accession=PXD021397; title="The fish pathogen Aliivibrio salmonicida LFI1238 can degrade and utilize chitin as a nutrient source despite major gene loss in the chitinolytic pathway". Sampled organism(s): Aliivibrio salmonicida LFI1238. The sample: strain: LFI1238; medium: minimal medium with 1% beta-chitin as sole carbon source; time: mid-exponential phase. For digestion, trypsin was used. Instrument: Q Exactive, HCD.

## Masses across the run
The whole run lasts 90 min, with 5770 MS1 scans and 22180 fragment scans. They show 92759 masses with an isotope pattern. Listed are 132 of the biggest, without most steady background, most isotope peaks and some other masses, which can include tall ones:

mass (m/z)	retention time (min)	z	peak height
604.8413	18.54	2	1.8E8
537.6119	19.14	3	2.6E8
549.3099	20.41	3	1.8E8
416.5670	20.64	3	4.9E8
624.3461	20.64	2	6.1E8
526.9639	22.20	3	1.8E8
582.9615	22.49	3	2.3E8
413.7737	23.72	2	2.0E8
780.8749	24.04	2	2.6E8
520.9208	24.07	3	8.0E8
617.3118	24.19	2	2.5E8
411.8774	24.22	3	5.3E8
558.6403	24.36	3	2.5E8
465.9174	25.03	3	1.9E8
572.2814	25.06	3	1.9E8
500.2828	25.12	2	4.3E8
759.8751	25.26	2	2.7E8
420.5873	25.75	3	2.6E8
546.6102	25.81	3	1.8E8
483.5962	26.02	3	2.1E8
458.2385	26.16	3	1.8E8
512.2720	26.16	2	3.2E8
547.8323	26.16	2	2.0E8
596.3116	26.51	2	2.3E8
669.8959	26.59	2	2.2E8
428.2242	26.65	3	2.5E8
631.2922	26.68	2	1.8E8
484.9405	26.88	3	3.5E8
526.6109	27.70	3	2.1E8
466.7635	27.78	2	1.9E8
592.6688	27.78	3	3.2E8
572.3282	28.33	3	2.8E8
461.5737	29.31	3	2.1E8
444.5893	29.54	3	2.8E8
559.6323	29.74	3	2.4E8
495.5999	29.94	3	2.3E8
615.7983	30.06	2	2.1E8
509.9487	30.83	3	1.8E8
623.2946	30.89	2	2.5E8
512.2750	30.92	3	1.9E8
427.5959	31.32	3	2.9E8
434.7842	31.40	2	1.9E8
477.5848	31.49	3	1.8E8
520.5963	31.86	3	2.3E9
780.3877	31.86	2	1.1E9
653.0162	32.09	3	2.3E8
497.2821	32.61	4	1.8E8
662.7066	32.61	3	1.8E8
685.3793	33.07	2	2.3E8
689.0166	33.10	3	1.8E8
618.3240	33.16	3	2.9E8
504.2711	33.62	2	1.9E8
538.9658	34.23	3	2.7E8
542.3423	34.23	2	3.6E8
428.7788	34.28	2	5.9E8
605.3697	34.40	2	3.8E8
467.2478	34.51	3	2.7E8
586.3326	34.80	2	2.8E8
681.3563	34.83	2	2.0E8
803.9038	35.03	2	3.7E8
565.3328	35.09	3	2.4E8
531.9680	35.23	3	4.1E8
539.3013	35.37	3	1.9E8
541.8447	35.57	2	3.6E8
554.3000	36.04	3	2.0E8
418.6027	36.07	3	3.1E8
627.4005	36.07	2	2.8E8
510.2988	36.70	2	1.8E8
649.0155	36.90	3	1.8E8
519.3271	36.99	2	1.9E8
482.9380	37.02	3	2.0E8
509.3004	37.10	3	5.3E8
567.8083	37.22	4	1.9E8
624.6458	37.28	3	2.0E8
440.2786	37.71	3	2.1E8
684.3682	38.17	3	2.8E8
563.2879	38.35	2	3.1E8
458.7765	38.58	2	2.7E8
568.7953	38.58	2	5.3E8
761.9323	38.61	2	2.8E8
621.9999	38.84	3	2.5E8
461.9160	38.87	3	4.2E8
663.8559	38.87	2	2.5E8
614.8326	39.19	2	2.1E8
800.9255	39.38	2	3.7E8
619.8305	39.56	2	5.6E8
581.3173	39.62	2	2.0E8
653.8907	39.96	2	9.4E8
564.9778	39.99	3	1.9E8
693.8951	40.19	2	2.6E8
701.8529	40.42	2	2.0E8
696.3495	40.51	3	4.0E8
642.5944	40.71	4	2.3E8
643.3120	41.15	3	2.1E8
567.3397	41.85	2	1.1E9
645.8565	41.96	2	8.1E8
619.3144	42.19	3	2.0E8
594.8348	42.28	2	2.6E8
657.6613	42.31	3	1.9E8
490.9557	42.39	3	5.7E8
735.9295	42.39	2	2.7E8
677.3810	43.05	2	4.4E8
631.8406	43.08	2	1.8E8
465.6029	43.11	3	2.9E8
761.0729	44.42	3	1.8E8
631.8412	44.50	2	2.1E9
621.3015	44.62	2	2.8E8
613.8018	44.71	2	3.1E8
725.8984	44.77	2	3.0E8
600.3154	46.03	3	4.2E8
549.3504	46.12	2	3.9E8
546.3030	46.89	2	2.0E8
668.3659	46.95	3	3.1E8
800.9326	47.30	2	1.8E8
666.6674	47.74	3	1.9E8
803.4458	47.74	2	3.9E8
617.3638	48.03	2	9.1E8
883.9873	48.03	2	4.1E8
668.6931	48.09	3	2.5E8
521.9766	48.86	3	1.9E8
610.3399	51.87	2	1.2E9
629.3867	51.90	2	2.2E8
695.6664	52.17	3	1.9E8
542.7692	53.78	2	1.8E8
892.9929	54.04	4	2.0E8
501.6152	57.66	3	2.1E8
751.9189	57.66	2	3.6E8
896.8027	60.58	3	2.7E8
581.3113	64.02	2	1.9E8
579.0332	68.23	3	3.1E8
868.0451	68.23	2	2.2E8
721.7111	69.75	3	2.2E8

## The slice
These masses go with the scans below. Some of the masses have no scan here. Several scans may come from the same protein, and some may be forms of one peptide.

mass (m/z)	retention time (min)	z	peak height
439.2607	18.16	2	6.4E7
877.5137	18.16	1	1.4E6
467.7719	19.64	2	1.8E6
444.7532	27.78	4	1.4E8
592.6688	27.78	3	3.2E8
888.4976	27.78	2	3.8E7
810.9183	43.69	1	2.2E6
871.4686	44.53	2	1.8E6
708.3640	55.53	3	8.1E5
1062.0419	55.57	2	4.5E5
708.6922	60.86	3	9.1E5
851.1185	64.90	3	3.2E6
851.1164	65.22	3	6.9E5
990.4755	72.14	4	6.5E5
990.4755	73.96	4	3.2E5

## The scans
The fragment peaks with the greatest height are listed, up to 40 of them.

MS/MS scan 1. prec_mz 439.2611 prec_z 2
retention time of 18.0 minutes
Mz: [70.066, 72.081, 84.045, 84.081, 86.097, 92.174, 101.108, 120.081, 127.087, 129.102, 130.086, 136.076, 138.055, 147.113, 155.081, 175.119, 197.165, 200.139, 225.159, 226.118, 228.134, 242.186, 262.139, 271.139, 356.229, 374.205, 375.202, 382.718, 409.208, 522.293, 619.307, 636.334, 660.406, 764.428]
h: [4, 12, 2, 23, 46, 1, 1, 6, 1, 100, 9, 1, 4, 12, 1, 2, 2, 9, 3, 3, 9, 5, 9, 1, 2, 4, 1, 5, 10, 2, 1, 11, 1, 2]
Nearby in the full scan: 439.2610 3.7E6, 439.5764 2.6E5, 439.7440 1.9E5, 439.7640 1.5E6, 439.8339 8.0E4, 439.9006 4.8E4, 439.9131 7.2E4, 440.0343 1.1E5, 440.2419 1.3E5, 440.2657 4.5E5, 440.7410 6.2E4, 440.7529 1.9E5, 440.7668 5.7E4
Likeliest peptide: LKNIFDK
Estimated confidence: high
Protein: PTS system, lactose/cellobiose specific IIB subunit (VSAL_II0823, B6ES91)
Identified fragments: {"immonium K-NH3": 84.081, "immonium L/I": 86.097, "immonium K": 101.108, "immonium F": 120.081, "y1-H2O": 129.102, "y1-NH3": 130.086, "y1": 147.113, "int NI-CO": 200.139, "b2-NH3": 225.159, "int NI": 228.134, "b2": 242.186, "y2": 262.139, "b3": 356.229, "y6-NH3++": 374.205, "int NIF": 375.202, "y6++": 382.718, "y3": 409.208, "y4": 522.293, "y5-NH3": 619.307, "y5": 636.334, "y6": 764.428}

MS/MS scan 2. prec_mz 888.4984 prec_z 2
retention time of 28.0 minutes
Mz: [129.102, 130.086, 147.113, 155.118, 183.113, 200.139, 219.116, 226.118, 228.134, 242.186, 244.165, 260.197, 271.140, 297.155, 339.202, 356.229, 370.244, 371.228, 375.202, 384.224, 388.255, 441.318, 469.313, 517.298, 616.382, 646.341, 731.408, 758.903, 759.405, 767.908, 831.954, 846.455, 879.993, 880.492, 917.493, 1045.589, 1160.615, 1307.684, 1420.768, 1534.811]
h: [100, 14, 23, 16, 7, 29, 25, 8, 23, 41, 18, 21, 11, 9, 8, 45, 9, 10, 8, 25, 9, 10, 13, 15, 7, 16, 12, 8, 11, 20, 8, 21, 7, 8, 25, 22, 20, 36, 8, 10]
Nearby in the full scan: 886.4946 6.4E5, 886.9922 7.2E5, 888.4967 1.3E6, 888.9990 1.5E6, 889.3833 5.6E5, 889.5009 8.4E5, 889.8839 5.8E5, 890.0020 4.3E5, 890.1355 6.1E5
Compared with scan 1, the neutral mass is about 898.47 Da heavier. Recurring here: scan 1's b2, b3 and y1. Moved by the same mass, divided by the ion's charge: that scan's y2 to 1160.615 (y10 here), y3 to 1307.684 (y11 here), y4 to 1420.768 (y12 here), y5 to 1534.811 (y13 here), y6++ to 831.954 (y14++ here).
Likeliest peptide: LKNIFDKASIEEQLK
Estimated confidence: high
Protein: PTS system, lactose/cellobiose specific IIB subunit (VSAL_II0823, B6ES91)
Identified fragments: {"y1-H2O": 129.102, "y1-NH3": 130.086, "y1": 147.113, "int KA": 200.139, "int NI": 228.134, "b2": 242.186, "y2": 260.197, "b3-NH3": 339.202, "b3": 356.229, "y3-H2O": 370.244, "y3-NH3": 371.228, "int NIF": 375.202, "y3": 388.255, "a4": 441.318, "b4": 469.313, "y4": 517.298, "b5": 616.382, "y5": 646.341, "b6": 731.408, "b13++": 758.903, "b13++ M+1": 759.405, "y13++": 767.908, "y14++": 831.954, "y7": 846.455, "precursor-NH3++": 879.993, "precursor-NH3++ M+1": 880.492, "y8": 917.493, "y9": 1045.589, "y10": 1160.615, "y11": 1307.684, "y12": 1420.768, "y13": 1534.811}

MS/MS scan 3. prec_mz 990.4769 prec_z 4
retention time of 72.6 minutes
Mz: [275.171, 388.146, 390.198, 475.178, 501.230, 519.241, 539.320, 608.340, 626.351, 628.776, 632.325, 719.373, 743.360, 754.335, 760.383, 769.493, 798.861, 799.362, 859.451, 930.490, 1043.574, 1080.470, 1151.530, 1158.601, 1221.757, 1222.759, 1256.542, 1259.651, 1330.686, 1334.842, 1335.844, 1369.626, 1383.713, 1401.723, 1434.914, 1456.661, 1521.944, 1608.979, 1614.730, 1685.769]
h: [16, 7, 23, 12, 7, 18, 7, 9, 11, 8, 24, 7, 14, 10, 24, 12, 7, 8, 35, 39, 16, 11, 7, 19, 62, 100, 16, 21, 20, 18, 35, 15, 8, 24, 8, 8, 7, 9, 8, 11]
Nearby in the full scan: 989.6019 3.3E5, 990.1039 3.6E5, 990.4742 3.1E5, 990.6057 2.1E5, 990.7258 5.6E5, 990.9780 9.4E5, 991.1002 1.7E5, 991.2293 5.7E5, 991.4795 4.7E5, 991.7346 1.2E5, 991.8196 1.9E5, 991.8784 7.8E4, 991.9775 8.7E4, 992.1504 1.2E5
Likeliest peptide: IGFEAEIDHEDLSSAASSNADIWVAATDIAVQLEDAGK
Estimated confidence: fairly high
Protein: PTS system, lactose/cellobiose specific IIB subunit (VSAL_II0823, B6ES91)
Identified fragments: {"y3": 275.171, "int SNAD": 388.146, "y4": 390.198, "y5-H2O": 501.230, "y5": 519.241, "b11++": 628.776, "y6": 632.325, "y7-NH3": 743.360, "b7": 760.383, "b15-H2O++": 798.861, "b15-H2O++ M+1": 799.362, "y8": 859.451, "y9": 930.490, "y10": 1043.574, "b21++": 1080.470, "y11": 1158.601, "b11": 1256.542, "y12": 1259.651, "y13": 1330.686, "b12": 1369.626, "y14-H2O": 1383.713, "y14": 1401.723, "b13": 1456.661, "b15": 1614.730, "b16": 1685.769}

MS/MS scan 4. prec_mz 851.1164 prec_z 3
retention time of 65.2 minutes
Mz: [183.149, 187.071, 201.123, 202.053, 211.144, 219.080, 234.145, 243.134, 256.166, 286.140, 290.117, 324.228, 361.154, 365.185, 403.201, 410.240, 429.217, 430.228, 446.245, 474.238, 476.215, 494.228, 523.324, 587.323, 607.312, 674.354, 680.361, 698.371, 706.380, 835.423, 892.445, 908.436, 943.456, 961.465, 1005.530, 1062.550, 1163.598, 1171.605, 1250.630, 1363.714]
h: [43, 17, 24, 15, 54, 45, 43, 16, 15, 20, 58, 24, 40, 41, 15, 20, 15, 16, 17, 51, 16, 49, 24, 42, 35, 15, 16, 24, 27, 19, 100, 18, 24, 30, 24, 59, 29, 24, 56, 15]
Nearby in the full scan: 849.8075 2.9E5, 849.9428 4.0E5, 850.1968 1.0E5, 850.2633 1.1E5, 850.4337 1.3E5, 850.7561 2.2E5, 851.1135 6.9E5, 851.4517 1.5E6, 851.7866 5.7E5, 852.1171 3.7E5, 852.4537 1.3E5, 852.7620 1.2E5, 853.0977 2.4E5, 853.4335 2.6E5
Likeliest peptide: ILVVC(+57.02)GNGLGTSLMMEMAVKEVAK via the M+1 peak
Estimated confidence: very low
Protein: PTS system, lactose/cellobiose specific IIB subunit (VSAL_II0823, B6ES91), if the peptide is right
Identified fragments: {"y2-NH3": 201.123, "b12": 1171.605}

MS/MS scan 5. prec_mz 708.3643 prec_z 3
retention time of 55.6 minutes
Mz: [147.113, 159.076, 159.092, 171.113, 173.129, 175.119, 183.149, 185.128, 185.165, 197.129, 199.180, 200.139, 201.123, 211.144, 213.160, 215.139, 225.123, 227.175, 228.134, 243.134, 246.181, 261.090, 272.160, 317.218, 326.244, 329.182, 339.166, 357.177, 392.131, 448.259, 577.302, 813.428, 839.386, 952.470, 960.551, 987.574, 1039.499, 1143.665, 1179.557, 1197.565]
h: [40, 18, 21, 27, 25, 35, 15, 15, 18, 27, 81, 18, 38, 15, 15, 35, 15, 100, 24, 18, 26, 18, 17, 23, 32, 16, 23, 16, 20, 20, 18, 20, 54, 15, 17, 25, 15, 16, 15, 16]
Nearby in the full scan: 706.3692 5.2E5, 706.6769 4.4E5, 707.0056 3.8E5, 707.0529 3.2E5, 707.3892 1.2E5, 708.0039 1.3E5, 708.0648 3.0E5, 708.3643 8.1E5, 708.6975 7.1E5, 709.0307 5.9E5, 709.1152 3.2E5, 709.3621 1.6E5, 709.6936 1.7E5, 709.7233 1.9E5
Likeliest peptide: ILVVC(+57.02)GNGLGTSLMMEMAVK
Estimated confidence: high
Protein: PTS system, lactose/cellobiose specific IIB subunit (VSAL_II0823, B6ES91)
Identified fragments: {"y1": 147.113, "int GL": 171.113, "int SL-CO": 173.129, "int LV-CO": 185.165, "a2": 199.180, "int SL": 201.123, "int LV": 213.160, "b2": 227.175, "int GLG": 228.134, "y2": 246.181, "int ME": 261.090, "y3": 317.218, "b3": 326.244, "int MME": 392.131, "y4": 448.259, "y5": 577.302, "b8": 813.428, "y7": 839.386, "y8": 952.470, "y9": 1039.499, "y11-H2O": 1179.557, "y11": 1197.565}
Likely co-fragmented peptide: TGLGVDAVLETIVK, charge 2, m/z 707.91; its peaks: b2 159.076, b3 272.160, b4 329.182, y9 987.574, y11 1143.665

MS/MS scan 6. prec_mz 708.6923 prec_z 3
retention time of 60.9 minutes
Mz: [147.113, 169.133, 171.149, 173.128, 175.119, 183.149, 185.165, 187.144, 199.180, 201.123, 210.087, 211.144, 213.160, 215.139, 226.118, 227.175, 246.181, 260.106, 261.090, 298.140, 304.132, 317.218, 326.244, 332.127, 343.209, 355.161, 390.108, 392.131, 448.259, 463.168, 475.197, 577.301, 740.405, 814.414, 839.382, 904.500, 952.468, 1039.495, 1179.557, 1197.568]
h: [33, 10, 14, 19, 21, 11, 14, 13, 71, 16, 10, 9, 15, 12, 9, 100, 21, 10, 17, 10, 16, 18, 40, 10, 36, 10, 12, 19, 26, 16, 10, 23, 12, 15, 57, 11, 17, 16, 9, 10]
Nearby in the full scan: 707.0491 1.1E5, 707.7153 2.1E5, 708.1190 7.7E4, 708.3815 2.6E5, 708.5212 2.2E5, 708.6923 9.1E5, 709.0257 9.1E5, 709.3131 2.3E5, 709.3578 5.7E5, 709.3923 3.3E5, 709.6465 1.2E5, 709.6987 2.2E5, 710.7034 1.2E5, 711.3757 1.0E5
Against scan 5, the neutral mass is about 0.98 Da heavier. The peaks in common include that scan's y2, y3, y4, y5, y7, y8, y9 and y11. Moved by the same mass: that scan's b8 to 814.414.
Likeliest peptide: ILVVC(+57.02)GN(+0.98)GLGTSLMMEMAVK
Estimated confidence: fairly high
Protein: PTS system, lactose/cellobiose specific IIB subunit (VSAL_II0823, B6ES91)
Identified fragments: {"y1": 147.113, "int SL-CO": 173.128, "int LV-CO": 185.165, "a2": 199.180, "int SL": 201.123, "int LV": 213.160, "b2": 227.175, "y2": 246.181, "int VC(+57.02)": 260.106, "int ME": 261.090, "y3": 317.218, "b3": 326.244, "int EMA": 332.127, "int C(+57.02)GN(+0.98)G": 390.108, "int MME": 392.131, "y4": 448.259, "int MEMA": 463.168, "y5": 577.301, "b8": 814.414, "y7": 839.382, "y8": 952.468, "y9": 1039.495, "y11-H2O": 1179.557, "y11": 1197.568}

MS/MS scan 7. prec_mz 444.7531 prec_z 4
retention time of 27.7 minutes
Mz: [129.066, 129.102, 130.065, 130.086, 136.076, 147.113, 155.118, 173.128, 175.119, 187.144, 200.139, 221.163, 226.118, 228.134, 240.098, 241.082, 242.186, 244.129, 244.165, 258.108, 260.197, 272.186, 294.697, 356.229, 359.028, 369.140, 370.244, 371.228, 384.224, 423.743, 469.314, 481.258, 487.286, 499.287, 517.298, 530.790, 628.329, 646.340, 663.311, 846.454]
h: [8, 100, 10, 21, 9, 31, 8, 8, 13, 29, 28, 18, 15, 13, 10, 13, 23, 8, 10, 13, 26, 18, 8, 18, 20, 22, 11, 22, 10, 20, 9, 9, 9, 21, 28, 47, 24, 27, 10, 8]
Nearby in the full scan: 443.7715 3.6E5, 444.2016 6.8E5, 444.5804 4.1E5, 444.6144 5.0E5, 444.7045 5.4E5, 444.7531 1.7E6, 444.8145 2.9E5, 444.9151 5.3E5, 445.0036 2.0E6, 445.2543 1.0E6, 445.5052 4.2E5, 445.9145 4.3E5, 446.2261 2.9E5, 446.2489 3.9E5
Same neutral mass as scan 2, in a different charge state and at about the same time. Shared peaks include that scan's b2, b3, b4, y1, y2, y4, y5 and y7.
Likeliest peptide: LKNIFDKASIEEQLK
Estimated confidence: high
Protein: PTS system, lactose/cellobiose specific IIB subunit (VSAL_II0823, B6ES91)
Identified fragments: {"y1-H2O": 129.102, "y1-NH3": 130.086, "y1": 147.113, "b2": 242.186, "y2": 260.197, "b3": 356.229, "y3-H2O": 370.244, "y3-NH3": 371.228, "b4": 469.314, "y4-H2O": 499.287, "y4": 517.298, "y5-H2O": 628.329, "y5": 646.340, "y7": 846.454}

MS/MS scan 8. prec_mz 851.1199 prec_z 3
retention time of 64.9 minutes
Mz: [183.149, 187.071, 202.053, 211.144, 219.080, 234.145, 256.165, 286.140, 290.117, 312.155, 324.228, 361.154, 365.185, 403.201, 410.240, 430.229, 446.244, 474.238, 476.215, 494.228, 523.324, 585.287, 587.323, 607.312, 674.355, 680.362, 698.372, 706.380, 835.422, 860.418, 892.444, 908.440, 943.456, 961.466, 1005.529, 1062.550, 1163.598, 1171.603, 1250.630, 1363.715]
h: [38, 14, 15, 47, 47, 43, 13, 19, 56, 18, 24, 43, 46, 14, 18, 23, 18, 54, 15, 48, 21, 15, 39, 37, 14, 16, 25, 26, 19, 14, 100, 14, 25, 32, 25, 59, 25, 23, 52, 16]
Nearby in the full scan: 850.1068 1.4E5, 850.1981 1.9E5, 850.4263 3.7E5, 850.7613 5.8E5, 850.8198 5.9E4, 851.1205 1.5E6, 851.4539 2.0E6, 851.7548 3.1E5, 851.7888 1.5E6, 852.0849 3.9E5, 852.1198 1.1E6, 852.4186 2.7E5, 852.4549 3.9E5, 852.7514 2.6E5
Likeliest peptide: ILVVC(+57.02)GNGLGTSLMMEMAVKEVAK via the M+1 peak
Estimated confidence: very low
Other candidates: ILVVC(+57.02)GN(+0.98)GLGTSLMMEMAVKEVAK (very low)
Protein: PTS system, lactose/cellobiose specific IIB subunit (VSAL_II0823, B6ES91), if the peptide is right
Identified fragments under the best match: {"b12": 1171.603}

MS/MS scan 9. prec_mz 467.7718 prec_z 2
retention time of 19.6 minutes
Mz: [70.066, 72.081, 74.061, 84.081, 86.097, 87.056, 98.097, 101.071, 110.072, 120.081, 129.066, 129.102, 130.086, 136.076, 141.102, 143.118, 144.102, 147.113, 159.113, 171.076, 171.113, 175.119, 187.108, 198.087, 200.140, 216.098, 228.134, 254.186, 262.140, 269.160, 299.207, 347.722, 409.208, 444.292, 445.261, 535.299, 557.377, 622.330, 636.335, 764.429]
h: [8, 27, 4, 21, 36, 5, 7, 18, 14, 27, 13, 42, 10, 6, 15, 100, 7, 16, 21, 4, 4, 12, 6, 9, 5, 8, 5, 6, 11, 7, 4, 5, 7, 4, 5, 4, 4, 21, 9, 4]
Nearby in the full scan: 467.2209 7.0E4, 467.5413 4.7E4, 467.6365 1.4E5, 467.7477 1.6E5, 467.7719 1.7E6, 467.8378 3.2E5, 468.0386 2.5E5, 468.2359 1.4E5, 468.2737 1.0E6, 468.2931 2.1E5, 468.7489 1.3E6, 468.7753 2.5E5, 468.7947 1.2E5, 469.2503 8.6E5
Against scan 1, the neutral mass is about 57.02 Da heavier. Shared peaks include scan 1's y1, y2, y3, y5 and y6. Shifted by that mass: scan 1's b2 to 299.207.
Likeliest peptide: (+57.02)-LKNIFDK
Estimated confidence: fairly high
Protein: PTS system, lactose/cellobiose specific IIB subunit (VSAL_II0823, B6ES91)
Identified fragments: {"immonium K-NH3": 84.081, "immonium L/I": 86.097, "immonium N": 87.056, "immonium F": 120.081, "y1-H2O": 129.102, "y1-NH3": 130.086, "a1": 143.118, "y1": 147.113, "b1": 171.113, "int NI-CO": 200.140, "int NI": 228.134, "y2": 262.140, "b2": 299.207, "y3": 409.208, "y5": 636.335, "y6": 764.429}

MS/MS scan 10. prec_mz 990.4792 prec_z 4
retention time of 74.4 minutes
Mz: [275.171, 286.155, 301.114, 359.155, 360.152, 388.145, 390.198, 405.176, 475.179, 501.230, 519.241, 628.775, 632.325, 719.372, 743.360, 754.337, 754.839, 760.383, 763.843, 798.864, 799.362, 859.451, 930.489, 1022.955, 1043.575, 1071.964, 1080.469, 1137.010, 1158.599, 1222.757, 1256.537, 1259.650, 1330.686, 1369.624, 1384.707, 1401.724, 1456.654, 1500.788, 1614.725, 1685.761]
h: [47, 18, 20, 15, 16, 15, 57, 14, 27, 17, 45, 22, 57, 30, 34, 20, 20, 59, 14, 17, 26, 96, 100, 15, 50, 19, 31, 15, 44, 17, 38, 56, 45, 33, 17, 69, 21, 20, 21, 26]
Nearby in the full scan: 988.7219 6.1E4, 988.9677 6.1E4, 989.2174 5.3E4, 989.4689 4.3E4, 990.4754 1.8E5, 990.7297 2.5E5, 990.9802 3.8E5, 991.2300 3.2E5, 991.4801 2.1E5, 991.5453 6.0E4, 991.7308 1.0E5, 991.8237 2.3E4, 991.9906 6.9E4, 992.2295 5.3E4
Same precursor as scan 3, but 2 min later. The peaks in common include scan 3's y6, y8, y9, y10, y11, y12, y13 and y14.
Likeliest peptide: IGFEAEIDHEDLSSAASSNADIWVAATDIAVQLEDAGK
Estimated confidence: high
Protein: PTS system, lactose/cellobiose specific IIB subunit (VSAL_II0823, B6ES91)
Identified fragments: {"y3": 275.171, "int WV": 286.155, "int NAD": 301.114, "int AATD": 359.155, "int ASSN": 360.152, "int SNAD": 388.145, "y4": 390.198, "int GFEA": 405.176, "y5-H2O": 501.230, "y5": 519.241, "b11++": 628.775, "y6": 632.325, "y7-NH3": 743.360, "b7": 760.383, "b15-H2O++": 798.864, "b15-H2O++ M+1": 799.362, "y8": 859.451, "y9": 930.489, "b20++": 1022.955, "y10": 1043.575, "b21-NH3++": 1071.964, "b21++": 1080.469, "b22++": 1137.010, "y11": 1158.599, "b11": 1256.537, "y12": 1259.650, "y13": 1330.686, "b12": 1369.624, "y14": 1401.724, "b13": 1456.654, "y15": 1500.788, "b15": 1614.725, "b16": 1685.761}

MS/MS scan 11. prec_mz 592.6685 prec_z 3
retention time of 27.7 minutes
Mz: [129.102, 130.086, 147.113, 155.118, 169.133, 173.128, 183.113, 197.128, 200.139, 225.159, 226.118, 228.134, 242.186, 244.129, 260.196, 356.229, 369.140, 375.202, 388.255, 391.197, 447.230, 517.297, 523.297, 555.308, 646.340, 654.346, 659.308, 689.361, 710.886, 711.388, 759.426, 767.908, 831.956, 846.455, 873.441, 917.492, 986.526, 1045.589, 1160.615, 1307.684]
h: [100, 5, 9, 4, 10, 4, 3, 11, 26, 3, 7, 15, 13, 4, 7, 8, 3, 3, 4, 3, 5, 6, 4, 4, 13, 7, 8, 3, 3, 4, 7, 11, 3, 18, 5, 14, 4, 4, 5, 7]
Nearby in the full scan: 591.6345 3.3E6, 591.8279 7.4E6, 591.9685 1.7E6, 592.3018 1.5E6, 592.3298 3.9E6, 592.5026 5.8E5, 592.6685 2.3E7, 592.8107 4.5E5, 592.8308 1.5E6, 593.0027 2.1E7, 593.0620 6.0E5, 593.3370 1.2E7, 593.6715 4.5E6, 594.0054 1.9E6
Same neutral mass as scan 7, at another charge and at about the same time. Shared peaks include that scan's b2, b3, y1, y2, y4, y5 and y7.
Likeliest peptide: LKNIFDKASIEEQLK
Estimated confidence: high
Protein: PTS system, lactose/cellobiose specific IIB subunit (VSAL_II0823, B6ES91)
Identified fragments: {"y1-H2O": 129.102, "y1-NH3": 130.086, "y1": 147.113, "int KA": 200.139, "b2-NH3": 225.159, "int NI": 228.134, "b2": 242.186, "int DK": 244.129, "y2": 260.196, "b3": 356.229, "int NIF": 375.202, "y3": 388.255, "int FDK": 391.197, "y4": 517.297, "y9++": 523.297, "y5": 646.340, "y11++": 654.346, "y12++": 710.886, "y12++ M+1": 711.388, "y6": 759.426, "y13++": 767.908, "y14++": 831.956, "y7": 846.455, "y8": 917.492, "y9": 1045.589, "y10": 1160.615, "y11": 1307.684}

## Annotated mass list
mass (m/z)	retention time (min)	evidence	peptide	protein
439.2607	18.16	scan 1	LKNIFDK	PTS system, lactose/cellobiose specific IIB subunit (B6ES91)
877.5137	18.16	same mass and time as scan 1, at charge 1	LKNIFDK	PTS system, lactose/cellobiose specific IIB subunit (B6ES91)
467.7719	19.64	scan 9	(+57.02)-LKNIFDK	PTS system, lactose/cellobiose specific IIB subunit (B6ES91)
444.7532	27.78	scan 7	LKNIFDKASIEEQLK	PTS system, lactose/cellobiose specific IIB subunit (B6ES91)
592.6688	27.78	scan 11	LKNIFDKASIEEQLK	PTS system, lactose/cellobiose specific IIB subunit (B6ES91)
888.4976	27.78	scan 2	LKNIFDKASIEEQLK	PTS system, lactose/cellobiose specific IIB subunit (B6ES91)
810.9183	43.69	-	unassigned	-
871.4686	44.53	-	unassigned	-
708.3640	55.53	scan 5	ILVVC(+57.02)GNGLGTSLMMEMAVK	PTS system, lactose/cellobiose specific IIB subunit (B6ES91)
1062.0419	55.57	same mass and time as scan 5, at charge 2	ILVVC(+57.02)GNGLGTSLMMEMAVK	PTS system, lactose/cellobiose specific IIB subunit (B6ES91)
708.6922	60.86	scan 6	ILVVC(+57.02)GN(+0.98)GLGTSLMMEMAVK	PTS system, lactose/cellobiose specific IIB subunit (B6ES91)
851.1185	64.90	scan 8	ILVVC(+57.02)GNGLGTSLMMEMAVKEVAK via the M+1 peak (only a guess)	PTS system, lactose/cellobiose specific IIB subunit (B6ES91), if the peptide is right
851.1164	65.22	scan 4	ILVVC(+57.02)GNGLGTSLMMEMAVKEVAK via the M+1 peak (only a guess)	PTS system, lactose/cellobiose specific IIB subunit (B6ES91), if the peptide is right
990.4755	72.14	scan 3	IGFEAEIDHEDLSSAASSNADIWVAATDIAVQLEDAGK	PTS system, lactose/cellobiose specific IIB subunit (B6ES91)
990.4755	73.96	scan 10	IGFEAEIDHEDLSSAASSNADIWVAATDIAVQLEDAGK	PTS system, lactose/cellobiose specific IIB subunit (B6ES91)

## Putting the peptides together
- Scans 1, 2, 3, 5, 6, 7, 9, 10 and 11: 4 peptides of PTS system, lactose/cellobiose specific IIB subunit (VSAL_II0823, B6ES91). These scans cover residues 4-23, 29-66 and 72-86 of its 89 residues. Scans 4 and 8 may belong here too.